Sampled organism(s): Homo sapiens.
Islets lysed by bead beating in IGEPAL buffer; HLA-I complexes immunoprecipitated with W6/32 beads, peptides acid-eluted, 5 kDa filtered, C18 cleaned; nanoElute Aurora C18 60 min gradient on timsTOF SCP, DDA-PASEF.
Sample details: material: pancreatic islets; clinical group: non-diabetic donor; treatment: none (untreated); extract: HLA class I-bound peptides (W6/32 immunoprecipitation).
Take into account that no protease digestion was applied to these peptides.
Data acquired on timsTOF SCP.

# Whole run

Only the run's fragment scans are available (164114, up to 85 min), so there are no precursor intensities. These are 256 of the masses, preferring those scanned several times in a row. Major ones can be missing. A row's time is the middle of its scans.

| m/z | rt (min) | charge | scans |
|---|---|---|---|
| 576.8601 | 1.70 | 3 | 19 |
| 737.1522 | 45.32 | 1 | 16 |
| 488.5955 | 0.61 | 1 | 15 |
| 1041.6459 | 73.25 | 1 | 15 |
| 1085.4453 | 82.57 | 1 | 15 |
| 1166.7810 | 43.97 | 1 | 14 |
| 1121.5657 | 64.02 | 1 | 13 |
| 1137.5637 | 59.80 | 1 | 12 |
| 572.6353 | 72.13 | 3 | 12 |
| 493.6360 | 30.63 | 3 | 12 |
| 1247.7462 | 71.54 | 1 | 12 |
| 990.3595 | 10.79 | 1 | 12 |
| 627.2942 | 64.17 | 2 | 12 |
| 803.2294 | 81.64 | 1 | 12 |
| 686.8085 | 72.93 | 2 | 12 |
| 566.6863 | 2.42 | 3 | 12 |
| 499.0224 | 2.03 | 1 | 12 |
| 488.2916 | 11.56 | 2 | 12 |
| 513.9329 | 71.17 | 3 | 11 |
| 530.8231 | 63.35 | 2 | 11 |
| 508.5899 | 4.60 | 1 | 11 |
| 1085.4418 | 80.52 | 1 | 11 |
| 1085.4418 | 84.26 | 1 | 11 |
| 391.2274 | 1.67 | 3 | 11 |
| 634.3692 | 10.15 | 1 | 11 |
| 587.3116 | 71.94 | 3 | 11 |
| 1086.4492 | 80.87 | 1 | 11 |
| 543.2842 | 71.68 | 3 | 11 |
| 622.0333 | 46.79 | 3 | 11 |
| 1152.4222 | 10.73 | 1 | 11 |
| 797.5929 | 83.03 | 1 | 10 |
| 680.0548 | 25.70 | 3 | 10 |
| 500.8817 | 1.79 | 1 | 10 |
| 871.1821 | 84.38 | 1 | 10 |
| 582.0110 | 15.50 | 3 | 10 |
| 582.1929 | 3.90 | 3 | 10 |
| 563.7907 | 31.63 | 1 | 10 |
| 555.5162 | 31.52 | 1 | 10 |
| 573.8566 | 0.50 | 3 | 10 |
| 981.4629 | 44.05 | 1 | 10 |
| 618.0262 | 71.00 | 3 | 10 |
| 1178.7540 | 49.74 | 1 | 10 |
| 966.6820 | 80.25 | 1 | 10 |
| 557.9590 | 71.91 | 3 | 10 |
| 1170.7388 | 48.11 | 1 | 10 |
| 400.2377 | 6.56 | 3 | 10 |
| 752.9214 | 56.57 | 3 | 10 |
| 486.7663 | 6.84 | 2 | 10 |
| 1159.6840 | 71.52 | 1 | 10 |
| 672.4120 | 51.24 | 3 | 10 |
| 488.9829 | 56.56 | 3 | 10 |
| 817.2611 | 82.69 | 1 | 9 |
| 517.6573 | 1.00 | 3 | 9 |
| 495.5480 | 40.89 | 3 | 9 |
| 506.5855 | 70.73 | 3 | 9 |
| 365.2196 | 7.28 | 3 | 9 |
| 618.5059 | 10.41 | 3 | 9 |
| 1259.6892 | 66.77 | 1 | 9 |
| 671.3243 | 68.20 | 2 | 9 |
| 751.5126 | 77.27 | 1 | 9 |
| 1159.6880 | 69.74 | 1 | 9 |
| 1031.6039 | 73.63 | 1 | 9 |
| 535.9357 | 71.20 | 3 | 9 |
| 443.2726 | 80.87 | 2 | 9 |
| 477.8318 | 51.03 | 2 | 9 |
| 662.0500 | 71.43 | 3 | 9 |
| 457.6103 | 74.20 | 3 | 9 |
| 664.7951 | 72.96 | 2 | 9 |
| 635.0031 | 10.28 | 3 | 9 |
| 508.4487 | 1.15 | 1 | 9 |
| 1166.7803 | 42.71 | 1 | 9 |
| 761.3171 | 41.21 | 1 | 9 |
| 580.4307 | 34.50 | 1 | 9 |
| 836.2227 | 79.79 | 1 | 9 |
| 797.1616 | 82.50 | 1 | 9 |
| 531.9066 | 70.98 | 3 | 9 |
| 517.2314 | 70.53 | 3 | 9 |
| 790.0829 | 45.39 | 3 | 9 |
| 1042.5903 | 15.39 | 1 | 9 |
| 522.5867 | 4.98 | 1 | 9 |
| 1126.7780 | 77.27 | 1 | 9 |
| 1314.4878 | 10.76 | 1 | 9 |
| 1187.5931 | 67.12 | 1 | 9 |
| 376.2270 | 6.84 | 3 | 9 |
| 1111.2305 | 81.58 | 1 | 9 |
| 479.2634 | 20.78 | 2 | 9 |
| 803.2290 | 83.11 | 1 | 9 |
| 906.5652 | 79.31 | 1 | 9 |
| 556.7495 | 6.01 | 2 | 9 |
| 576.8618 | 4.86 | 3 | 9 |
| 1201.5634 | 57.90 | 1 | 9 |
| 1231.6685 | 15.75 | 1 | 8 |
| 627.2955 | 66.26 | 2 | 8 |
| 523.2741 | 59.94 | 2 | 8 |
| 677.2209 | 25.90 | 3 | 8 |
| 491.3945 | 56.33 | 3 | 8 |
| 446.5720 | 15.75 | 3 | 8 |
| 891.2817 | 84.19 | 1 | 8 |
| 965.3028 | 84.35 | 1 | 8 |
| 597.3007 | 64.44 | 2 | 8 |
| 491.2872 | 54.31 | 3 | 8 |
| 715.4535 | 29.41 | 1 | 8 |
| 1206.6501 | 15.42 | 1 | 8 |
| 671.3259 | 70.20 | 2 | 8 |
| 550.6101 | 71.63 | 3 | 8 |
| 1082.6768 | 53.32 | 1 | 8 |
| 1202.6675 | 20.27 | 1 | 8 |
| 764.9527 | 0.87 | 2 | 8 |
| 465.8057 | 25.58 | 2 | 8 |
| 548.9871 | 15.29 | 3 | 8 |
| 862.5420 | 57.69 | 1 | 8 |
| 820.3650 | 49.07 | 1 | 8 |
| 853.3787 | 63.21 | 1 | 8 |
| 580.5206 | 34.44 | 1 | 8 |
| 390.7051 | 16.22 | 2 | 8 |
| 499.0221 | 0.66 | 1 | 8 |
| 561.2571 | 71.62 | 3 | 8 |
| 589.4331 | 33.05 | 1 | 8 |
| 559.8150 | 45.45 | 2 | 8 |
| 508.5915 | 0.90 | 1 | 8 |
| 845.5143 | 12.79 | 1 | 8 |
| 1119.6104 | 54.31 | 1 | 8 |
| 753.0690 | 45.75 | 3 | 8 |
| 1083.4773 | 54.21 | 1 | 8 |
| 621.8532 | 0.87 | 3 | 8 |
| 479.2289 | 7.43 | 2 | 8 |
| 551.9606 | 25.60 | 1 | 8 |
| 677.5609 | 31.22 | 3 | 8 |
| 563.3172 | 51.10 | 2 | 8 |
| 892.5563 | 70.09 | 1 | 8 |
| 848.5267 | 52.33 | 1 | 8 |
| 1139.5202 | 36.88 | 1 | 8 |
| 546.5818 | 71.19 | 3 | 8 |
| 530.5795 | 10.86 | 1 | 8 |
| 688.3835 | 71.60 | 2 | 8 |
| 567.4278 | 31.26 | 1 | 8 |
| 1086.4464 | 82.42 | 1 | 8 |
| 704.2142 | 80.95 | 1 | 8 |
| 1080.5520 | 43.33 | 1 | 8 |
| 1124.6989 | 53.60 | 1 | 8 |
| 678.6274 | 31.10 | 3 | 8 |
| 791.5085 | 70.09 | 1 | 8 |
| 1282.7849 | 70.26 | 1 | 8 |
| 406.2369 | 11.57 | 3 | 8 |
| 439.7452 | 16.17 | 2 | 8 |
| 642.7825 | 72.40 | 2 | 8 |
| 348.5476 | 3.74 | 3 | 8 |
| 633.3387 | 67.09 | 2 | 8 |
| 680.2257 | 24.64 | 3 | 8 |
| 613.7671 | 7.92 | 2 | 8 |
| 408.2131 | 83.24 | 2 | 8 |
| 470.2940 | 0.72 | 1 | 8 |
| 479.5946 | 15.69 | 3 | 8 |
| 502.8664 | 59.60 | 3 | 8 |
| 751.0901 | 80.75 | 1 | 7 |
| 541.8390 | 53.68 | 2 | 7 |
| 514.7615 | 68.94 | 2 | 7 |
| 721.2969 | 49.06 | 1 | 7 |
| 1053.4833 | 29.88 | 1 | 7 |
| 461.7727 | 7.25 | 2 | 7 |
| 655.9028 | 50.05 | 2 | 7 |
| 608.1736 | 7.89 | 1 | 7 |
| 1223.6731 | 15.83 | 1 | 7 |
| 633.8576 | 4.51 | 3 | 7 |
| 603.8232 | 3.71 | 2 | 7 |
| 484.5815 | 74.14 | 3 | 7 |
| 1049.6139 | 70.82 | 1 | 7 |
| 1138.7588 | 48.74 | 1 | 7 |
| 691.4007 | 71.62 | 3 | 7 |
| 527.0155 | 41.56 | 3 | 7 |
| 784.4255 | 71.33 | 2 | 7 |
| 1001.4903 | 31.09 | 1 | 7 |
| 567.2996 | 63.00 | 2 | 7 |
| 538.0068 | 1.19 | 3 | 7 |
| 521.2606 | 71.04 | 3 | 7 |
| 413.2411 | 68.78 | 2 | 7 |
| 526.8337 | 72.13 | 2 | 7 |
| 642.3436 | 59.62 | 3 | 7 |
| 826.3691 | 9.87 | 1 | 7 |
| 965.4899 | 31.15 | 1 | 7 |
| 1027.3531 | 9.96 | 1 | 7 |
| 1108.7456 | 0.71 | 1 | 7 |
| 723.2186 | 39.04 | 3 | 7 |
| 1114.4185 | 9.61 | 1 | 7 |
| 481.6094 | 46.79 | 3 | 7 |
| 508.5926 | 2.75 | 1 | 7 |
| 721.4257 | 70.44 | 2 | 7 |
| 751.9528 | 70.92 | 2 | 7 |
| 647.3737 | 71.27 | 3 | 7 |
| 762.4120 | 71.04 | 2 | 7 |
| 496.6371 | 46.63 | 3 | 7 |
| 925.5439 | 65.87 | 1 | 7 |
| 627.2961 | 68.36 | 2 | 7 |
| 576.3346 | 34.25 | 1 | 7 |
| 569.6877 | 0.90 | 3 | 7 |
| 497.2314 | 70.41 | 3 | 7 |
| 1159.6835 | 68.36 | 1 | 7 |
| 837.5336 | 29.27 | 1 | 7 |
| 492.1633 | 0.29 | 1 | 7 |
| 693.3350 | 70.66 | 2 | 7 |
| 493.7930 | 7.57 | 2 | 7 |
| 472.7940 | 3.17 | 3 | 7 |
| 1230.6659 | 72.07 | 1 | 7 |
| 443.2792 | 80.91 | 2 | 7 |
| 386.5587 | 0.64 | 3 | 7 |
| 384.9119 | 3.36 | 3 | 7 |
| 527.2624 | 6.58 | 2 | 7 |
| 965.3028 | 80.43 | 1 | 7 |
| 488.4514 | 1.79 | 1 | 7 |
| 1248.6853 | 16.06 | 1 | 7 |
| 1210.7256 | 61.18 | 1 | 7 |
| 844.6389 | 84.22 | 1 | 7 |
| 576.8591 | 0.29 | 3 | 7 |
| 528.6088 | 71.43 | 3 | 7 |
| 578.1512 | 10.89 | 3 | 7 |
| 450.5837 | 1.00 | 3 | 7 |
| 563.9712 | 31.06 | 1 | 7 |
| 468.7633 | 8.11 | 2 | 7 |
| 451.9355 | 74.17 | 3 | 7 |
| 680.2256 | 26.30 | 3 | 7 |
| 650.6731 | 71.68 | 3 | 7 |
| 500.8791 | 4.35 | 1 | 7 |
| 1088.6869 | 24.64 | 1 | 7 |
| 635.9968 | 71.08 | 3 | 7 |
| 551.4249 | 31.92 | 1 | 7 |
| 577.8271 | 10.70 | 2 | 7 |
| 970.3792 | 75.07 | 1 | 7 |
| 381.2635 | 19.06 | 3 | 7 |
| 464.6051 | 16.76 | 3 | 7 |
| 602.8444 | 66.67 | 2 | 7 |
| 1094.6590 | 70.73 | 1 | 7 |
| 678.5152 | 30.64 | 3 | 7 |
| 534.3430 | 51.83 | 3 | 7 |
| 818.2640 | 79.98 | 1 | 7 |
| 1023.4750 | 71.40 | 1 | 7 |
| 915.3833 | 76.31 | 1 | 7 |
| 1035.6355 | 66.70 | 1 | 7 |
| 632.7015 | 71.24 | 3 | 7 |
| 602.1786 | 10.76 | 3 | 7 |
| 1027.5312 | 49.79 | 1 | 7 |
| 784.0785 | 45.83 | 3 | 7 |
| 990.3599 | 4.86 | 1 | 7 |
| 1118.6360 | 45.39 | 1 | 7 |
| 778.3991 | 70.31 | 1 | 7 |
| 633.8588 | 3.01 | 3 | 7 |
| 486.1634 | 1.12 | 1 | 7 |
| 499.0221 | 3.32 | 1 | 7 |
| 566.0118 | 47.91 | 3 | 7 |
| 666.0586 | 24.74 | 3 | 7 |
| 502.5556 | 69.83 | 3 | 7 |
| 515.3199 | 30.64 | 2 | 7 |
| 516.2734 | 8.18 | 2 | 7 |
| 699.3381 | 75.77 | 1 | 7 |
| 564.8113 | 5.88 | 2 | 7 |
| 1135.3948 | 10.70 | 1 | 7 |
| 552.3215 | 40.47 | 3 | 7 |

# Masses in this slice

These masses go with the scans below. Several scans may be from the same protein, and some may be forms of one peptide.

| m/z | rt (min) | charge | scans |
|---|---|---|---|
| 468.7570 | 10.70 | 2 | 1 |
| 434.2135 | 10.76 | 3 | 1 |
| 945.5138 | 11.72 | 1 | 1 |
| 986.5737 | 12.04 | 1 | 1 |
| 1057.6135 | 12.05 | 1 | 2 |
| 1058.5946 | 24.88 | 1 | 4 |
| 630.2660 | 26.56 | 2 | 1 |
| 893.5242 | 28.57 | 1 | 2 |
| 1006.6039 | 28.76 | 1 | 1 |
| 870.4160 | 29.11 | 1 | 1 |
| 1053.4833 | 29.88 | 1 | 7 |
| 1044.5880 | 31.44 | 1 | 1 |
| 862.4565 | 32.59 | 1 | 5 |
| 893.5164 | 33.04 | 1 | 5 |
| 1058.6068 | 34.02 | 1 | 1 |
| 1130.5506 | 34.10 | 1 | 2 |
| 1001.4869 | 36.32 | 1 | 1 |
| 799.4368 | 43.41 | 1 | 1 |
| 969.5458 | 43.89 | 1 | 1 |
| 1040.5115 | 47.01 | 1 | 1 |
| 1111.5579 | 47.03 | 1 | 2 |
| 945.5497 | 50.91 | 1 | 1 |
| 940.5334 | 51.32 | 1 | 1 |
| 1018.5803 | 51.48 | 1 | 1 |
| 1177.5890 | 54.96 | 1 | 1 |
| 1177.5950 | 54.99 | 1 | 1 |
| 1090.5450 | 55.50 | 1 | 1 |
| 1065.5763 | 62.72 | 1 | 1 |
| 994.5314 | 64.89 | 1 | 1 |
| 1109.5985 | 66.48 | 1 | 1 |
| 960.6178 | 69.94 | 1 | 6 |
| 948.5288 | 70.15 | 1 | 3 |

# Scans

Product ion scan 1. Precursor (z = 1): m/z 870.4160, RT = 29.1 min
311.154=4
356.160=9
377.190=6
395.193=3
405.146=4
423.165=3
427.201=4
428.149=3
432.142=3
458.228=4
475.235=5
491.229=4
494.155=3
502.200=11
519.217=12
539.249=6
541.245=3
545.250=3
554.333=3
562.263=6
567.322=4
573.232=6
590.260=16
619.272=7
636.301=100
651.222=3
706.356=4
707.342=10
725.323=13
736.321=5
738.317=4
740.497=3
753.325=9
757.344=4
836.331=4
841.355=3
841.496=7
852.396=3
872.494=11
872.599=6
Peak assignments: 395.193 is y3 +NYV; 539.249 is y5 +SG; 636.301 is y6 +P; 707.342 is y7 +A; 590.260 is b6; 753.325 is b7 +Y; 377.190 is y3-H2O; 619.272 is y6-NH3; 573.232 is b6-NH3; 562.263 is a6; 725.323 is a7; 852.396 is prec-H2O; 356.160 is internal-PSGN; 519.217 is internal-PSGNY
Peptide candidates:
#1 YAPSGNYV (prob. 0.99)

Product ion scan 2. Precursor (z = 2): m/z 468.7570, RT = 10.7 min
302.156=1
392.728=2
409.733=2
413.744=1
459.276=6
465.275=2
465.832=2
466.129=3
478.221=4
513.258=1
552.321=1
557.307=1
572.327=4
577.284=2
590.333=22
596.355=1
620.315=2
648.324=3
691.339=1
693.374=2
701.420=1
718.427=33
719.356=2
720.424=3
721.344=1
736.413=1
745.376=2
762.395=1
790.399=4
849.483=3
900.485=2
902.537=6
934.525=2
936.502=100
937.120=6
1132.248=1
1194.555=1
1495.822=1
Peak assignments: 590.333 is y6; 718.427 is y7 +K; 849.483 is y8 +M; 478.221 is b4; 577.284 is b5 +V; 648.324 is b6 +A; 719.356 is b7 +A; 790.399 is b8 +A; 701.420 is y7-NH3; 762.395 is a8; 936.502 is prec; 302.156 is internal-MVA
Peptide candidates:
#1 SMKMVAAAK (prob. 0.99)

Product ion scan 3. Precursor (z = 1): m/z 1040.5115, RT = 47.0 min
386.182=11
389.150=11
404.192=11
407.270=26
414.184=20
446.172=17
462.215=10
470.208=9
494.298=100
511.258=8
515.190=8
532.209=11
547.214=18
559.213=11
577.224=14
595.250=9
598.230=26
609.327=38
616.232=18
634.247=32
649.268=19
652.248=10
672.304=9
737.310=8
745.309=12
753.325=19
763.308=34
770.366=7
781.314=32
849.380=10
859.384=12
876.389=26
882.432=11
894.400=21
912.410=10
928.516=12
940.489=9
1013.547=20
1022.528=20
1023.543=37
Peak assignments: 407.270 is y3 +FLK; 494.298 is y4 +S; 609.327 is y5 +D; 882.432 is y7 +SW; 547.214 is b5; 634.247 is b6 +S; 781.314 is b7 +F; 894.400 is b8 +L; 414.184 is b4-H2O; 616.232 is b6-H2O; 763.308 is b7-H2O; 876.389 is b8-H2O; 753.325 is a7; 389.150 is internal-SWD; 446.172 is internal-GSWD
Peptide candidates:
#1 TGSWDSFLK (prob. 0.99)

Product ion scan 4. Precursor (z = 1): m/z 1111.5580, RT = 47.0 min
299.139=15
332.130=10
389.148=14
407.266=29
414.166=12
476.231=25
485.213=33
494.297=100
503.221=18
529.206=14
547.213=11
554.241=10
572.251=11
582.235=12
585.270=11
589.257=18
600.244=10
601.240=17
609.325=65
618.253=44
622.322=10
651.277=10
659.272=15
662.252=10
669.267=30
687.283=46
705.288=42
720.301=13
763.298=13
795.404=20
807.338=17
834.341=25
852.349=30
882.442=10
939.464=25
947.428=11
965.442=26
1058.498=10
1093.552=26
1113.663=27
Against scan 3, the neutral mass is about 71.05 Da heavier. Recurring here: that scan's y3, y4, y5 and y7. Moved by the same mass: that scan's b5 to 618.253 (b6 here), b6 to 705.288 (b7 here), b7 to 852.349 (b8 here), b8 to 965.442 (b9 here).
Peak assignments: 407.266 is y3 +FLK; 494.297 is y4 +S; 609.325 is y5 +D; 795.404 is y6 +W; 882.442 is y7 +S; 939.464 is y8 +G; 503.221 is b5; 618.253 is b6 +D; 705.288 is b7 +S; 852.349 is b8 +F; 965.442 is b9 +L; 485.213 is b5-H2O; 600.244 is b6-H2O; 687.283 is b7-H2O; 834.341 is b8-H2O; 947.428 is b9-H2O; 1093.552 is prec-H2O; 389.148 is internal-SWD
Peptide candidates:
#1 ATGSWDSFLK (prob. 0.99)

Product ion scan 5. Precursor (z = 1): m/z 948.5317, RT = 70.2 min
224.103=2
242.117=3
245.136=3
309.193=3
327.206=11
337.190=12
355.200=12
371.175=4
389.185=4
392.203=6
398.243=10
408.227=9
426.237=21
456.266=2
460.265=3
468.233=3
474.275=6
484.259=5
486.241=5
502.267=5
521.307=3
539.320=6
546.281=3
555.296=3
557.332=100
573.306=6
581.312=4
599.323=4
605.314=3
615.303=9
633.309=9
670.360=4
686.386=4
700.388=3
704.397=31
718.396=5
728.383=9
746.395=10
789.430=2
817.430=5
Peak assignments: 557.332 is y6; 704.397 is y7 +F; 245.136 is b2 +ML; 392.203 is b3 +F; 546.281 is b5 +PG; 633.309 is b6 +S; 746.395 is b7 +I; 817.430 is b8 +A; 539.320 is y6-H2O; 686.386 is y7-H2O; 615.303 is b6-H2O; 728.383 is b7-H2O; 605.314 is a6; 718.396 is a7; 789.430 is a8; 224.103 is internal-PGS-H2O; 242.117 is internal-PGS; 355.200 is internal-PGSI; 389.185 is internal-FPGS; 426.237 is internal-PGSIA
Peptide candidates:
#1 MLFPGSIAL (prob. 0.99)

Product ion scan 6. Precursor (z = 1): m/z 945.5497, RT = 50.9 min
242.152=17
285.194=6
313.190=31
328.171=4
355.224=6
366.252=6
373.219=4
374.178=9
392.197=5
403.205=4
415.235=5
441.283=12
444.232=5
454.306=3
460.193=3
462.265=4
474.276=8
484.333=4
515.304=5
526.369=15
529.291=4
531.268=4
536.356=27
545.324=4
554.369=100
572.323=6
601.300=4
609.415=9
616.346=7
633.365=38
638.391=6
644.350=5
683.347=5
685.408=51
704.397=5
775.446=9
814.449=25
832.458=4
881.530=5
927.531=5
Peak assignments: 392.197 is y3 +MEL; 633.365 is y5 +KL; 704.397 is y6 +A; 775.446 is y7 +A; 242.152 is b3 +GLA; 313.190 is b4 +A; 441.283 is b5 +K; 554.369 is b6 +L; 685.408 is b7 +M; 814.449 is b8 +E; 374.178 is y3-H2O; 616.346 is y5-NH3; 536.356 is b6-H2O; 285.194 is a4; 526.369 is a6; 927.531 is prec-H2O
Peptide candidates:
#1 GLAAKLMEL (prob. 0.98)

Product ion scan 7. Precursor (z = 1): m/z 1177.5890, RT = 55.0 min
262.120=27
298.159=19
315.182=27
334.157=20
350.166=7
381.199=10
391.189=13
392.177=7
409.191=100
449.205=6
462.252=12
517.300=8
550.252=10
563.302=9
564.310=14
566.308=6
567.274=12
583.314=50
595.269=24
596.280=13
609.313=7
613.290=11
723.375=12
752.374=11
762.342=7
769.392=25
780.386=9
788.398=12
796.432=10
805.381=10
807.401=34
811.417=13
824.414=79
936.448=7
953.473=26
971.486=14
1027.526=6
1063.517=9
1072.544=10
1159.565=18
Peak assignments: 583.314 is y5; 769.392 is y6 +W; 1063.517 is y8 +FF; 262.120 is b2 +NF; 409.191 is b3 +F; 595.269 is b4 +W; 723.375 is b5 +K; 824.414 is b6 +T; 971.486 is b7 +F; 1072.544 is b8 +T; 752.374 is y6-NH3; 953.473 is b7-H2O; 381.199 is a3; 567.274 is a4; 1159.565 is prec-H2O; 315.182 is internal-WK; 334.157 is internal-FW; 462.252 is internal-FWK; 563.302 is internal-FWKT; 596.280 is b4 iso1
Peptide candidates:
#1 NFFWKTFTS (prob. 0.99)

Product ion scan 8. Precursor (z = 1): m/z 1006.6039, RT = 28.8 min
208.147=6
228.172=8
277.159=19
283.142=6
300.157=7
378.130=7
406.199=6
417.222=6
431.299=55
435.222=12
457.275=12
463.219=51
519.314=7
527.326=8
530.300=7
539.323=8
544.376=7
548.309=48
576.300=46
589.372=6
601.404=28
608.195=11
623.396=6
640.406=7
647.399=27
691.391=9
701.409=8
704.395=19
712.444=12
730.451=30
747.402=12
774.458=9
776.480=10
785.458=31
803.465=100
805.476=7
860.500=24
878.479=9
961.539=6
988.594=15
Peak assignments: 431.299 is y4; 544.376 is y5 +I; 601.404 is y6 +G; 730.451 is y7 +E; 277.159 is b2 +LY; 406.199 is b3 +E; 463.219 is b4 +G; 576.300 is b5 +I; 704.395 is b6 +K; 803.465 is b7 +V; 860.500 is b8 +G; 712.444 is y7-H2O; 785.458 is b7-H2O; 435.222 is a4; 548.309 is a5; 988.594 is prec-H2O; 228.172 is internal-KV; 300.157 is internal-EGI
Peptide candidates:
#1 LYEGIKVGK (prob. 0.99)

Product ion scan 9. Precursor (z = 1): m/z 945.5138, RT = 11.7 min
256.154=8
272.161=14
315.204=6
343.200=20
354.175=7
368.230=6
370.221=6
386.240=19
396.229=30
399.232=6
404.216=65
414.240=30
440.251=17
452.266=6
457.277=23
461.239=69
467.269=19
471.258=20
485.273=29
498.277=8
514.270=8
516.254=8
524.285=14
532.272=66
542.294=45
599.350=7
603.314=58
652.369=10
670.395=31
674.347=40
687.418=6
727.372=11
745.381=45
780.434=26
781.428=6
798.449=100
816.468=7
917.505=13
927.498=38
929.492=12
Peak assignments: 404.216 is y3 +KQE; 461.239 is y4 +G; 532.272 is y5 +A; 603.314 is y6 +A; 674.347 is y7 +A; 745.381 is y8 +A; 272.161 is b3 +SLA; 343.200 is b4 +A; 414.240 is b5 +A; 485.273 is b6 +A; 542.294 is b7 +G; 670.395 is b8 +K; 798.449 is b9 +Q; 514.270 is y5-H2O; 727.372 is y8-H2O; 396.229 is b5-H2O; 467.269 is b6-H2O; 524.285 is b7-H2O; 652.369 is b8-H2O; 780.434 is b9-H2O; 781.428 is b9-NH3; 315.204 is a4; 386.240 is a5; 457.277 is a6; 927.498 is prec-H2O
Peptide candidates:
#1 SLAAAAGKQE (prob. 0.99)

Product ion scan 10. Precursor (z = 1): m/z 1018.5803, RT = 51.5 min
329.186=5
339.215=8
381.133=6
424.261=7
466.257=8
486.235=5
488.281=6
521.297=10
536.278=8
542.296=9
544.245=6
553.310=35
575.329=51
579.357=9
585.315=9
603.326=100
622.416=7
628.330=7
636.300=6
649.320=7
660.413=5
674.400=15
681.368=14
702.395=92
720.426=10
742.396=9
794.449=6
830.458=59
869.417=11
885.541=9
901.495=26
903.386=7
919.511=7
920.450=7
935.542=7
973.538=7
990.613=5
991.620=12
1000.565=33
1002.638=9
Peak assignments: 553.310 is y5; 681.368 is y6 +Q; 794.449 is y7 +L; 466.257 is b4; 603.326 is b5 +H; 702.395 is b6 +V; 830.458 is b7 +Q; 901.495 is b8 +A; 536.278 is y5-NH3; 585.315 is b5-H2O; 575.329 is a5; 674.400 is a6; 1000.565 is prec-H2O
Peptide candidates:
#1 [Gln->pyro-Glu]-QLLQHVQAV (prob. 0.99)

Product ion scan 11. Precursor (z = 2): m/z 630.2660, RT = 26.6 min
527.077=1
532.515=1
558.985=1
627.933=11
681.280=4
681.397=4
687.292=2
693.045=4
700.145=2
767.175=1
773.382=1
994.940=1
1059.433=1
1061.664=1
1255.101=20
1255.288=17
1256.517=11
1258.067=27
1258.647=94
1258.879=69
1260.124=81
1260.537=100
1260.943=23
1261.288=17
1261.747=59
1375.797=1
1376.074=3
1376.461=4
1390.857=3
Peak assignments: no assignments
Peptide candidates: no confident match

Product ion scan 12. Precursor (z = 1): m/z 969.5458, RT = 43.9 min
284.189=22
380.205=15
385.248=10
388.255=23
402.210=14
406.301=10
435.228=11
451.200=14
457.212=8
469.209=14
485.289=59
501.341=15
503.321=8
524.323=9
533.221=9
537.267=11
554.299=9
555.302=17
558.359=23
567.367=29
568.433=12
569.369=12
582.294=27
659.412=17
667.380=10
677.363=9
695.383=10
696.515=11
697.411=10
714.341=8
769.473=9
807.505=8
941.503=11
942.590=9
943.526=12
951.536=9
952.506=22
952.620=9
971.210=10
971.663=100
Peak assignments: 388.255 is y3 +LQK; 501.341 is y4 +I; 558.359 is y5 +G; 659.412 is y6 +T; 469.209 is b4; 582.294 is b5 +I; 695.383 is b6 +L; 451.200 is b4-H2O; 677.363 is b6-H2O; 554.299 is a5; 667.380 is a6; 951.536 is prec-H2O; 952.506 is prec-NH3; 385.248 is internal-TGIL
Peptide candidates:
#1 YFTGILQK (prob. 0.98)

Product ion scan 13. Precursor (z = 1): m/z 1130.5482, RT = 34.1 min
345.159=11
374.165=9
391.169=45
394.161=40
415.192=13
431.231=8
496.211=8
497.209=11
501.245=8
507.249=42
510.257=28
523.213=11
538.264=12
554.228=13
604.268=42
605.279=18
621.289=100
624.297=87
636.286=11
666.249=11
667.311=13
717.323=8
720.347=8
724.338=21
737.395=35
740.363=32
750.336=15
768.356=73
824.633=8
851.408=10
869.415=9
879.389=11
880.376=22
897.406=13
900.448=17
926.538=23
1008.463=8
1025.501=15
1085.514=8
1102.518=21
Peak assignments: 510.257 is y4; 624.297 is y5 +N; 737.395 is y6 +L; 900.448 is y7 +Y; 394.161 is b3 +TEY; 507.249 is b4 +L; 621.289 is b5 +N; 768.356 is b6 +F; 897.406 is b7 +E; 1025.501 is b8 +K; 720.347 is y6-NH3; 604.268 is b5-NH3; 750.336 is b6-H2O; 879.389 is b7-H2O; 880.376 is b7-NH3; 1008.463 is b8-NH3; 740.363 is a6; 869.415 is a7; 538.264 is internal-YLNF; 605.279 is b5-NH3 iso1
Peptide candidates:
#1 TEYLNFEKS (prob. 0.99)

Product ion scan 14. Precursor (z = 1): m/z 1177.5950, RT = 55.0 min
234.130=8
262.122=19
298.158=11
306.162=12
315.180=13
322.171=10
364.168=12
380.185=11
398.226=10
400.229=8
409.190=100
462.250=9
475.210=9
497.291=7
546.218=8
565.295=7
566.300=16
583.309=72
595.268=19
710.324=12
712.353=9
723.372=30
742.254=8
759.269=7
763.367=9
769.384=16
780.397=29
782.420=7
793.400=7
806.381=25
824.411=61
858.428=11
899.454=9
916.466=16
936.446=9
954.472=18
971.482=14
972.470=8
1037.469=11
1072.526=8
Same precursor as scan 7 and at about the same time. Shared peaks include scan 7's b3, b4, b5, b6, b7, b8, y5 and y6.
Peak assignments: 583.309 is y5; 769.384 is y6 +W; 916.466 is y7 +F; 262.122 is b2 +NF; 409.190 is b3 +F; 595.268 is b4 +W; 723.372 is b5 +K; 824.411 is b6 +T; 971.482 is b7 +F; 1072.526 is b8 +T; 565.295 is y5-H2O; 954.472 is b7-NH3; 234.130 is a2; 315.180 is internal-WK; 462.250 is internal-FWK; 972.470 is b7 iso1
Peptide candidates:
#1 NFFWKTFTS (prob. 0.90)

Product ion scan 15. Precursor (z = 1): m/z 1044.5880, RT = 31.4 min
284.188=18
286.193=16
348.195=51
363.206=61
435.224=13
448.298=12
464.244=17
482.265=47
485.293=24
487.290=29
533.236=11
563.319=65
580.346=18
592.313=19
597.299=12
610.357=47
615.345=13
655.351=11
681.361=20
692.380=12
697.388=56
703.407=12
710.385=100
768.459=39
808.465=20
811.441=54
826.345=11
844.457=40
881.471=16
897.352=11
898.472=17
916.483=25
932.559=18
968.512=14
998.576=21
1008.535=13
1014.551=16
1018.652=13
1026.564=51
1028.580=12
Peak assignments: 482.265 is y4; 610.357 is y5 +K; 697.388 is y6 +S; 844.457 is y7 +F; 348.195 is b3 +SIF; 435.224 is b4 +S; 563.319 is b5 +K; 710.385 is b6 +F; 811.441 is b7 +T; 898.472 is b8 +S; 464.244 is y4-H2O; 692.380 is b6-H2O; 1026.564 is prec-H2O; 363.206 is internal-FSK
Peptide candidates:
#1 SIFSKFTSK (prob. 0.99)

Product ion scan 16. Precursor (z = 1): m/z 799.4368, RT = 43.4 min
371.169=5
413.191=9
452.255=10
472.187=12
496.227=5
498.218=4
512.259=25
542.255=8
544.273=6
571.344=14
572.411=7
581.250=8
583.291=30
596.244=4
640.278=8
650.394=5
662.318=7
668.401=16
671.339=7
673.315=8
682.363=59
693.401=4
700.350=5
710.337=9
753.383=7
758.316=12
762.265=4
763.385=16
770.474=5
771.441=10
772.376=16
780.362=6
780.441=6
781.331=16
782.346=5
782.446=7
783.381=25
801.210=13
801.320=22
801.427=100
Peak assignments: 571.344 is y6; 668.401 is y7 +P; 413.191 is b4; 512.259 is b5 +V; 583.291 is b6 +A; 682.363 is b7 +V; 650.394 is y7-H2O; 452.255 is internal-PPSVA
Peptide candidates:
#1 MPPSVAVV (prob. 0.95)

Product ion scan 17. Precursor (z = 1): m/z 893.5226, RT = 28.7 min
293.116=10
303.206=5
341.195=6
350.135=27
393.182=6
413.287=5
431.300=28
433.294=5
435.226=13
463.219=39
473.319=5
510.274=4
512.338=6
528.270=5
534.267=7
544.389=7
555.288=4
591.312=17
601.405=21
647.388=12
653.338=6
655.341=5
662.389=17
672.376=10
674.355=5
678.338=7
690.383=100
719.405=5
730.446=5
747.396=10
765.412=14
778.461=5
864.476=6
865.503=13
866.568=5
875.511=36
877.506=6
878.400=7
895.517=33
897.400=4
Relative to scan 8, the neutral mass is about 113.08 Da lighter. Recurring here: scan 8's y4, y5, y6 and y7. Shifted by that mass: that scan's b3 to 293.116 (b2 here), b4 to 350.135 (b3 here), b5 to 463.219 (b4 here), b6 to 591.312 (b5 here), b7 to 690.383 (b6 here).
Peak assignments: 303.206 is y3 +VGK; 431.300 is y4 +K; 544.389 is y5 +I; 601.405 is y6 +G; 730.446 is y7 +E; 293.116 is b2 +YE; 350.135 is b3 +G; 463.219 is b4 +I; 591.312 is b5 +K; 690.383 is b6 +V; 747.396 is b7 +G; 413.287 is y4-H2O; 672.376 is b6-H2O; 435.226 is a4; 662.389 is a6; 719.405 is a7; 875.511 is prec-H2O
Peptide candidates:
#1 YEGIKVGK (prob. 0.99)

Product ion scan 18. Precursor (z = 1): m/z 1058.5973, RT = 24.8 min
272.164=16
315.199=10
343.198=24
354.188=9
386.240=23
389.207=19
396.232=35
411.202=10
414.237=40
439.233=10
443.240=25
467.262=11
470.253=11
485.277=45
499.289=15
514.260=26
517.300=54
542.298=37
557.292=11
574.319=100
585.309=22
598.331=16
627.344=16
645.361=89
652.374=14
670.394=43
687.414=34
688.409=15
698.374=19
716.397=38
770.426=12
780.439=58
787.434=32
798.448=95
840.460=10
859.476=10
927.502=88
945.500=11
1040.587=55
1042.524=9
Compared with scan 9, the neutral mass is about 113.08 Da heavier. Recurring here: that scan's b3, b4, b5, b6, b7, b8 and b9. Shifted by that mass: scan 9's y3 to 517.300 (y4 here), y4 to 574.319 (y5 here), y5 to 645.361 (y6 here), y6 to 716.397 (y7 here), y7 to 787.434 (y8 here).
Peak assignments: 389.207 is y3 +QEL; 517.300 is y4 +K; 574.319 is y5 +G; 645.361 is y6 +A; 716.397 is y7 +A; 787.434 is y8 +A; 272.164 is b3 +SLA; 343.198 is b4 +A; 414.237 is b5 +A; 485.277 is b6 +A; 542.298 is b7 +G; 670.394 is b8 +K; 798.448 is b9 +Q; 927.502 is b10 +E; 499.289 is y4-H2O; 557.292 is y5-NH3; 627.344 is y6-H2O; 698.374 is y7-H2O; 840.460 is y9-H2O; 396.232 is b5-H2O; 467.262 is b6-H2O; 652.374 is b8-H2O; 780.439 is b9-H2O; 315.199 is a4; 386.240 is a5; 1040.587 is prec-H2O
Peptide candidates:
#1 SLAAAAGKQEL (prob. 0.99)

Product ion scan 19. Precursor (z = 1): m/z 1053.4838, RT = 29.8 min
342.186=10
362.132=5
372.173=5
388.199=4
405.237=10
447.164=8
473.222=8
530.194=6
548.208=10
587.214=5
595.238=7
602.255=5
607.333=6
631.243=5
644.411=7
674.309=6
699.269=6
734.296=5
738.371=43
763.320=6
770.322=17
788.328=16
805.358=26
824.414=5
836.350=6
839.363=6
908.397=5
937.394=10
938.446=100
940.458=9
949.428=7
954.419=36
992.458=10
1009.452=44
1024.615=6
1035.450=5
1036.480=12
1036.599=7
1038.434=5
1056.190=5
Peak assignments: 405.237 is y3 +RMV; 607.333 is y5 +TT; 738.371 is y6 +M; 938.446 is y8 +AE; 447.164 is b4; 548.208 is b5 +T; 805.358 is b7 +TR; 530.194 is b5-H2O; 631.243 is b6-H2O; 788.328 is b7-NH3; 1035.450 is prec-H2O; 1036.480 is prec-NH3
Peptide candidates:
#1 DAEMTTRMV (prob. 0.99)

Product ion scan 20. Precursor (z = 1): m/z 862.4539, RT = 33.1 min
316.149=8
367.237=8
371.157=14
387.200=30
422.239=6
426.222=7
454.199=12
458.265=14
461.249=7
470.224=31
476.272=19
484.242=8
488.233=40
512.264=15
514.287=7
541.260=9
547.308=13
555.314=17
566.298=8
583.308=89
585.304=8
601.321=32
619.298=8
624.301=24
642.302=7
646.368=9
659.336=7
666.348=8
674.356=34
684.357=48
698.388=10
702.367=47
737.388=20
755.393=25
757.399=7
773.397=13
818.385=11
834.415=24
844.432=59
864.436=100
Peak assignments: 476.272 is y5; 547.308 is y6 +A; 646.368 is y7 +V; 316.149 is b3 +SEV; 488.233 is b5 +AT; 601.321 is b6 +L; 702.367 is b7 +T; 773.397 is b8 +A; 458.265 is y5-H2O; 757.399 is y8-H2O; 470.224 is b5-H2O; 583.308 is b6-H2O; 684.357 is b7-H2O; 755.393 is b8-H2O; 844.432 is prec-H2O
Peptide candidates:
#1 SEVATLTAA (prob. 0.99)

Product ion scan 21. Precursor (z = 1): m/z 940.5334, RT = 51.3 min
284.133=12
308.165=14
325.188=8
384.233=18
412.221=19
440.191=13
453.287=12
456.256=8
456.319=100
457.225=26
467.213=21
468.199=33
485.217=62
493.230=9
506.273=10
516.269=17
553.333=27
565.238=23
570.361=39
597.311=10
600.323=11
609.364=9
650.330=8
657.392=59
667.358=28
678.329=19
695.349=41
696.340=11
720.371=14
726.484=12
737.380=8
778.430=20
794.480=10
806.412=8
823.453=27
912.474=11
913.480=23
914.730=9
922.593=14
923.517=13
Peak assignments: 456.319 is y4; 570.361 is y5 +N; 657.392 is y6 +S; 284.133 is b2 +PW; 485.217 is b4 +SN; 695.349 is b6 +PL; 823.453 is b7 +K; 553.333 is y5-NH3; 467.213 is b4-H2O; 565.238 is b5-NH3; 678.329 is b6-NH3; 806.412 is b7-NH3; 457.225 is a4; 667.358 is a6; 923.517 is prec-NH3; 325.188 is internal-NPL; 412.221 is internal-SNPL; 453.287 is internal-NPLK
Peptide candidates:
#1 PWSNPLKV (prob. 0.99)

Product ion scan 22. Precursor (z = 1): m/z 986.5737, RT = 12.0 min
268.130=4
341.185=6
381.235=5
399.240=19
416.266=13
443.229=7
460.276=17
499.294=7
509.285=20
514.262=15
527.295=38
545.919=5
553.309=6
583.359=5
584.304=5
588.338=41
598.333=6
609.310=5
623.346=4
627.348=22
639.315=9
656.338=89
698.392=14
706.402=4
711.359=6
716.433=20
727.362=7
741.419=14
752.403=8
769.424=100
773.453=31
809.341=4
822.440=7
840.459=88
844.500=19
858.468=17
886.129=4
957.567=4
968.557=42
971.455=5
Peak assignments: 460.276 is y4; 588.338 is y5 +Q; 716.433 is y6 +K; 773.453 is y7 +G; 844.500 is y8 +A; 399.240 is b5; 527.295 is b6 +Q; 656.338 is b7 +E; 769.424 is b8 +L; 840.459 is b9 +A; 509.285 is b6-H2O; 639.315 is b7-NH3; 752.403 is b8-NH3; 499.294 is a6; 741.419 is a8; 968.557 is prec-H2O; 443.229 is internal-GKQE
Peptide candidates:
#1 AAAGKQELAK (prob. 0.99)

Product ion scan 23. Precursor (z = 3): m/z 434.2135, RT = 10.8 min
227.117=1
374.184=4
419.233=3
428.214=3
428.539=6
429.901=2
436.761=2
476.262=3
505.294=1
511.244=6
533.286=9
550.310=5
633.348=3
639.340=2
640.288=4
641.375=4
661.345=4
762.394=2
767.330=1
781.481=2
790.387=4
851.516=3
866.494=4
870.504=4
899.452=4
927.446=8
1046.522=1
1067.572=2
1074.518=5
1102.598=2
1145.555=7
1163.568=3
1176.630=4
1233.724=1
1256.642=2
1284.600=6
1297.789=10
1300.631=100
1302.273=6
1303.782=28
Peak assignments: 227.117 is y2 +AH; 374.184 is y3 +F; 511.244 is y4 +H; 640.288 is y5 +E; 476.262 is b4; 533.286 is b5 +G; 661.345 is b6 +Q; 790.387 is b7 +E; 927.446 is b8 +H; 1074.518 is b9 +F; 1145.555 is b10 +A; 505.294 is a5; 633.348 is a6; 762.394 is a7; 899.452 is a8; 1046.522 is a9; 428.214 is prec-H2O+++; 428.539 is prec-NH3+++; 1300.631 is prec
Peptide candidates:
#1 RYVGGQEHFAH (prob. 0.99)

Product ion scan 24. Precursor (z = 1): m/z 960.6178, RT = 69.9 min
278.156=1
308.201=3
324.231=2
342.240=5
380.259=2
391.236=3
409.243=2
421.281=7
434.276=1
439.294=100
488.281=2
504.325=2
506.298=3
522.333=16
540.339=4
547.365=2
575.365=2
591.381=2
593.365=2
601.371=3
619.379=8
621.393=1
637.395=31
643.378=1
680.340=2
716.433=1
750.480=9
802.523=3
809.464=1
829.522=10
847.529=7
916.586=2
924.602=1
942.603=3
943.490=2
Peak assignments: 342.240 is y3 +PII; 439.294 is y4 +P; 540.339 is y5 +T; 637.395 is y6 +P; 750.480 is y7 +L; 847.529 is y8 +P; 324.231 is b3 +IPL; 421.281 is b4 +P; 522.333 is b5 +T; 619.379 is b6 +P; 716.433 is b7 +P; 829.522 is b8 +I; 504.325 is b5-H2O; 601.371 is b6-H2O; 591.381 is a6; 942.603 is prec-H2O; 308.201 is internal-PLP; 409.243 is internal-PLPT; 506.298 is internal-PLPTP
Peptide candidates:
#1 IPLPTPPII (prob. 0.99)

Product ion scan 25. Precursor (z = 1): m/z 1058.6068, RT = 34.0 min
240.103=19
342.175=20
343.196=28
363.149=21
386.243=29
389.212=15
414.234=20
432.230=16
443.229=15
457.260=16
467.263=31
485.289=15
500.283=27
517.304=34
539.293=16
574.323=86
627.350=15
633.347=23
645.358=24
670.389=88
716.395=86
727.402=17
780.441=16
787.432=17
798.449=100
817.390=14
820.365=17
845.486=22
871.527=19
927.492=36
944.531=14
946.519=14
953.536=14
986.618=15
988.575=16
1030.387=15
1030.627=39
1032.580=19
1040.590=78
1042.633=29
Same precursor as scan 18, but 9 min later. Shared peaks include scan 18's b8, b9, b10, y4, y5, y6, y7 and y8.
Peak assignments: 517.304 is y4; 574.323 is y5 +G; 645.358 is y6 +A; 716.395 is y7 +A; 787.432 is y8 +A; 343.196 is b4; 414.234 is b5 +A; 670.389 is b8 +AGK; 798.449 is b9 +Q; 927.492 is b10 +E; 627.350 is y6-H2O; 953.536 is y10-H2O; 467.263 is b6-H2O; 780.441 is b9-H2O; 386.243 is a5; 1040.590 is prec-H2O; 443.229 is internal-GKQE
Peptide candidates:
#1 SLAAAAGKQEL (prob. 0.99)

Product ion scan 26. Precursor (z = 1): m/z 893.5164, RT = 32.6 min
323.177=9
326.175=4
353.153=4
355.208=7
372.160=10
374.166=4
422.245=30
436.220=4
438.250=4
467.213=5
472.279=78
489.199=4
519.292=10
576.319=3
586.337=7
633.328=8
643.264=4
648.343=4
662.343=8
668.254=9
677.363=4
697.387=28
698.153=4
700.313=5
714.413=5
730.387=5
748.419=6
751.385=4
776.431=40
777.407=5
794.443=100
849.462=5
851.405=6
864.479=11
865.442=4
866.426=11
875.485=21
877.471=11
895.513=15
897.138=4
Peak assignments: 472.279 is y5; 697.387 is y7 +PQ; 794.443 is y8 +P; 422.245 is b4; 519.292 is b5 +P; 576.319 is b6 +G; 677.363 is b7 +T; 776.431 is b8 +V; 777.407 is y8-NH3; 875.485 is prec-H2O; 323.177 is internal-PPQ
Peptide candidates:
#1 VPPQPGTVV (prob. 0.99)

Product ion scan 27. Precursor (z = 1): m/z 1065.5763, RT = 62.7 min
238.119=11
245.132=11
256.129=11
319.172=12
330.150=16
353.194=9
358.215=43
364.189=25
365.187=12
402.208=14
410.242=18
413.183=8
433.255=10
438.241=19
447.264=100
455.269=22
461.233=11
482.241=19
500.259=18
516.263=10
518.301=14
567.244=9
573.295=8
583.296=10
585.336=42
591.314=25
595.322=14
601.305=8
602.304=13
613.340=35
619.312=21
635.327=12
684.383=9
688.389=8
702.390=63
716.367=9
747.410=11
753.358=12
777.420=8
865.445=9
Peak assignments: 447.264 is y4; 518.301 is y5 +A; 702.390 is y7 +PS; 865.445 is y8 +Y; 364.189 is b3 +SLY; 619.312 is b6 +PSA; 716.367 is b7 +P; 684.383 is y7-H2O; 601.305 is b6-H2O; 591.314 is a6; 238.119 is internal-PSA-H2O; 256.129 is internal-PSA; 358.215 is internal-PFL; 500.259 is internal-PSAPF; 613.340 is internal-PSAPFL; 365.187 is b3 iso1
Peptide candidates:
#1 SLYPSAPFLA (prob. 0.95)

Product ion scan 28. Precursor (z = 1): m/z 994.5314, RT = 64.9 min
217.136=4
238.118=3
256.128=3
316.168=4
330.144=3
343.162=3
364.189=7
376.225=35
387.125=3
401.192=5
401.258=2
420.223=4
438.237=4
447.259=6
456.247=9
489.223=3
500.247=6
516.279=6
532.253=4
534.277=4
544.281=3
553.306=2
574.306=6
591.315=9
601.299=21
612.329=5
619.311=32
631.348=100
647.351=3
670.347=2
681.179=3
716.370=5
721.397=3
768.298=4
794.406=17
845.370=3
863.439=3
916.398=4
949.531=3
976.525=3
Relative to scan 27, the neutral mass is about 71.04 Da lighter. The peaks in common include scan 27's b3, b6 and b7. Shifted by that mass: that scan's y4 to 376.225 (y3 here), y5 to 447.259 (y4 here), y7 to 631.348 (y6 here), y8 to 794.406 (y7 here).
Peak assignments: 376.225 is y3 +PFL; 447.259 is y4 +A; 534.277 is y5 +S; 631.348 is y6 +P; 794.406 is y7 +Y; 364.189 is b3 +SLY; 619.311 is b6 +PSA; 716.370 is b7 +P; 863.439 is b8 +F; 516.279 is y5-H2O; 601.299 is b6-H2O; 591.315 is a6; 976.525 is prec-H2O; 238.118 is internal-PSA-H2O; 256.128 is internal-PSA; 316.168 is internal-APF; 500.247 is internal-PSAPF
Peptide candidates:
#1 SLYPSAPFL (prob. 0.99)

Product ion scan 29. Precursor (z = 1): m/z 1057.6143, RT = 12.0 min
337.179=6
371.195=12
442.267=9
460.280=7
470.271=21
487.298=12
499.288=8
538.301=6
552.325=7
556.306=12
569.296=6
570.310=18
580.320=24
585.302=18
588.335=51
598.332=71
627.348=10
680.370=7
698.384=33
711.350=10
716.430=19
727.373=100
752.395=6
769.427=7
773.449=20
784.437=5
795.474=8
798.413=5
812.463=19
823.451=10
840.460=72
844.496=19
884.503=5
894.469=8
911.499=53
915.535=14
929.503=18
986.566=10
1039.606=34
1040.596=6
Against scan 22, the neutral mass is about 71.04 Da heavier. The peaks in common include that scan's y4, y5, y6, y7 and y8. Shifted by that mass: that scan's b5 to 470.271 (b6 here), b6 to 598.332 (b7 here), b7 to 727.373 (b8 here), b8 to 840.460 (b9 here), b9 to 911.499 (b10 here).
Peak assignments: 460.280 is y4; 588.335 is y5 +Q; 716.430 is y6 +K; 773.449 is y7 +G; 844.496 is y8 +A; 915.535 is y9 +A; 986.566 is y10 +A; 470.271 is b6; 598.332 is b7 +Q; 727.373 is b8 +E; 840.460 is b9 +L; 911.499 is b10 +A; 442.267 is y4-H2O; 580.320 is b7-H2O; 894.469 is b10-NH3; 812.463 is a9; 1039.606 is prec-H2O; 1040.596 is prec-NH3; 371.195 is internal-QEL; 499.288 is internal-KQEL
Peptide candidates:
#1 AAAAGKQELAK (prob. 0.99)

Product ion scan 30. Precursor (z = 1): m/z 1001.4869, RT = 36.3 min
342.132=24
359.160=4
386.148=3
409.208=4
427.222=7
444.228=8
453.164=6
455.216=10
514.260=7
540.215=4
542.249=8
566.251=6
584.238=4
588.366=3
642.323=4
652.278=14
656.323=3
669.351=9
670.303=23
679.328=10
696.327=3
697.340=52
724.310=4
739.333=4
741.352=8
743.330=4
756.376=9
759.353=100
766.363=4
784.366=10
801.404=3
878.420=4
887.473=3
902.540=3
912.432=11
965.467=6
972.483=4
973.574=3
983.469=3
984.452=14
Peak assignments: 759.353 is y7; 697.340 is b6; 784.366 is b7 +S; 912.432 is b8 +Q; 566.251 is b5-H2O; 679.328 is b6-H2O; 766.363 is b7-H2O; 669.351 is a6; 756.376 is a7; 983.469 is prec-H2O; 984.452 is prec-NH3; 342.132 is internal-PED; 455.216 is internal-PEDL; 542.249 is internal-PEDLS; 670.303 is internal-PEDLSQ
Peptide candidates:
#1 LEPEDLSQA (prob. 0.98)

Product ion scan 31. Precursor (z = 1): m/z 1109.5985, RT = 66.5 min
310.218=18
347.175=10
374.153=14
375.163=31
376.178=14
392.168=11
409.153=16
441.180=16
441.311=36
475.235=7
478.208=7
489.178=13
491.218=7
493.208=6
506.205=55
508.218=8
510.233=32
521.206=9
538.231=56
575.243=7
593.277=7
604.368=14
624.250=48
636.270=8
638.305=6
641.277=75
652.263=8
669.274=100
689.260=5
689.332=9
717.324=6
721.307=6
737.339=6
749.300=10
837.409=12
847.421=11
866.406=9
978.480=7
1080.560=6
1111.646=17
Peak assignments: 441.311 is y4; 604.368 is y5 +Y; 392.168 is b3 +MPY; 506.205 is b4 +N; 669.274 is b5 +Y; 978.480 is b8 +PVL; 489.178 is b4-NH3; 652.263 is b5-NH3; 749.300 is b6-NH3; 478.208 is a4; 641.277 is a5; 310.218 is internal-PVL; 375.163 is internal-PYN; 441.180 is internal-YNY; 538.231 is internal-PYNY
Peptide candidates:
#1 MPYNYPVLL (prob. 0.90)

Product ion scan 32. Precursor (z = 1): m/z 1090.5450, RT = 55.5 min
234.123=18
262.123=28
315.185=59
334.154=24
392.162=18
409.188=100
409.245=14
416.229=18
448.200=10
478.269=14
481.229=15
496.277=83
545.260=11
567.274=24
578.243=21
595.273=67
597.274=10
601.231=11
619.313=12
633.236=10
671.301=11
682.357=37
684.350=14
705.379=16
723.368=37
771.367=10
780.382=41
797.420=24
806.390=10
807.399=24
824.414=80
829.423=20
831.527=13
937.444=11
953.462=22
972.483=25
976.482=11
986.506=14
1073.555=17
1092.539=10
Against scan 7, the neutral mass is about 87.04 Da lighter. Recurring here: scan 7's b2, b3, b4, b5 and b6. Moved by the same mass: that scan's y5 to 496.277 (y4 here), y6 to 682.357 (y5 here), y8 to 976.482 (y7 here).
Peak assignments: 496.277 is y4; 682.357 is y5 +W; 829.423 is y6 +F; 976.482 is y7 +F; 262.123 is b2 +NF; 409.188 is b3 +F; 595.273 is b4 +W; 723.368 is b5 +K; 824.414 is b6 +T; 478.269 is y4-H2O; 578.243 is b4-NH3; 806.390 is b6-H2O; 807.399 is b6-NH3; 953.462 is b7-H2O; 234.123 is a2; 567.274 is a4; 315.185 is internal-WK; 334.154 is internal-FW; 416.229 is internal-WKT; 481.229 is internal-FFW
Peptide candidates:
#1 NFFWKTFT (prob. 0.99)

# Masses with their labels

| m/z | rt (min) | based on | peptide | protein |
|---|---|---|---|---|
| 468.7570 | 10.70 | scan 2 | SMKMVAAAK | ATP5F1C |
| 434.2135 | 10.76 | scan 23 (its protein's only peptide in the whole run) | RYVGGQEHFAH | ORM1 (rests on one peptide) |
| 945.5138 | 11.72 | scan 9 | SLAAAAGKQE | SST |
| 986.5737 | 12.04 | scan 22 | AAAGKQELAK | SST |
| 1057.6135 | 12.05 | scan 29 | AAAAGKQELAK | SST |
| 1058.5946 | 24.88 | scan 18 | SLAAAAGKQEL | SST |
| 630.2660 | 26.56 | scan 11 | unlabelled | - |
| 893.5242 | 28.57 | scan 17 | YEGIKVGK | SLC31A2 |
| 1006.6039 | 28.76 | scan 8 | LYEGIKVGK | SLC31A2 |
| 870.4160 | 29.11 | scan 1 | YAPSGNYV | GNB1 (or a close relative) |
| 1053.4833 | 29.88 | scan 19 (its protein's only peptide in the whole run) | DAEMTTRMV | PSMB10 (rests on one peptide) |
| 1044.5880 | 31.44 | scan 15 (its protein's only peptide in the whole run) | SIFSKFTSK | MARK2 (rests on one peptide) |
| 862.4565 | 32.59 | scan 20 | SEVATLTAA | ATP5F1C |
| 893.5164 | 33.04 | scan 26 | VPPQPGTVV | ESRP1 |
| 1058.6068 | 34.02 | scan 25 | SLAAAAGKQEL | SST |
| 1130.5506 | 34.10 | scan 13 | TEYLNFEKS | ESRP1 |
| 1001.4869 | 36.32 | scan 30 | LEPEDLSQA | SST |
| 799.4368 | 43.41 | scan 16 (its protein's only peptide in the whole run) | MPPSVAVV | NCOA6 (rests on one peptide) |
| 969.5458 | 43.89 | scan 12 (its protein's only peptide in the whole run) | YFTGILQK | RTN1 (rests on one peptide) |
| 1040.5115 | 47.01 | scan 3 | TGSWDSFLK | GNB1 (or a close relative) |
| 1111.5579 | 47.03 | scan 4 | ATGSWDSFLK | GNB1 (or a close relative) |
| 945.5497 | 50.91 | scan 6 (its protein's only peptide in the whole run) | GLAAKLMEL | NAA20 (rests on one peptide) |
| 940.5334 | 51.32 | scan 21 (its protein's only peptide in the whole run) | PWSNPLKV | THUMPD3 (rests on one peptide) |
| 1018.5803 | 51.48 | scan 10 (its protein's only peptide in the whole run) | [Gln->pyro-Glu]-QLLQHVQAV | DNAAF5 (rests on one peptide) |
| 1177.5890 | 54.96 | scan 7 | NFFWKTFTS | SST |
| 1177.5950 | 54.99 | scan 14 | NFFWKTFTS | SST |
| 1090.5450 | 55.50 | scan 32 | NFFWKTFT | SST |
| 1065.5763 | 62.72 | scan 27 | SLYPSAPFLA | ABHD3 |
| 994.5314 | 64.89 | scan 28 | SLYPSAPFL | ABHD3 |
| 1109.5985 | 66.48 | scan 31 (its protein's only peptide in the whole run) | MPYNYPVLL | INTS6L (or a close relative) (rests on one peptide) |
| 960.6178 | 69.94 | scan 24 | IPLPTPPII | ESRP1 |
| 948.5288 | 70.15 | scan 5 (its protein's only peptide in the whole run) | MLFPGSIAL | MAPRE1 (rests on one peptide) |

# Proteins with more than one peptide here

- Scans 1, 3 and 4: 3 peptides of Guanine nucleotide-binding protein G(I)/G(S)/G(T) subunit beta-1 (GNB1, P62873). These scans cover residues 105-112 and 328-337 of its 340 residues. Each could also come from a close relative.
- Scans 2 and 20: 2 peptides of ATP synthase F(1) complex subunit gamma, mitochondrial (ATP5F1C, P36542). These scans cover residues 47-55 and 116-124 of its 298 residues.
- Scans 7, 9, 14, 18, 22, 25, 29, 30 and 32: 7 peptides of Somatostatin (SST, P61278). These scans cover residues 38-50, 68-76 and 107-115 of its 116 residues.
- Scans 8 and 17: 2 peptides of Protein SLC31A2 (SLC31A2, O15432). These scans cover residues 39-47 of its 143 residues.
- Scans 13, 24 and 26: 3 peptides of Epithelial splicing regulatory protein 1 (ESRP1, Q6NXG1). These scans cover residues 162-170, 422-430 and 627-635 of its 681 residues.
- Scans 27 and 28: 2 peptides of Phospholipase ABHD3 (ABHD3, Q8WU67). These scans cover residues 207-216 of its 409 residues.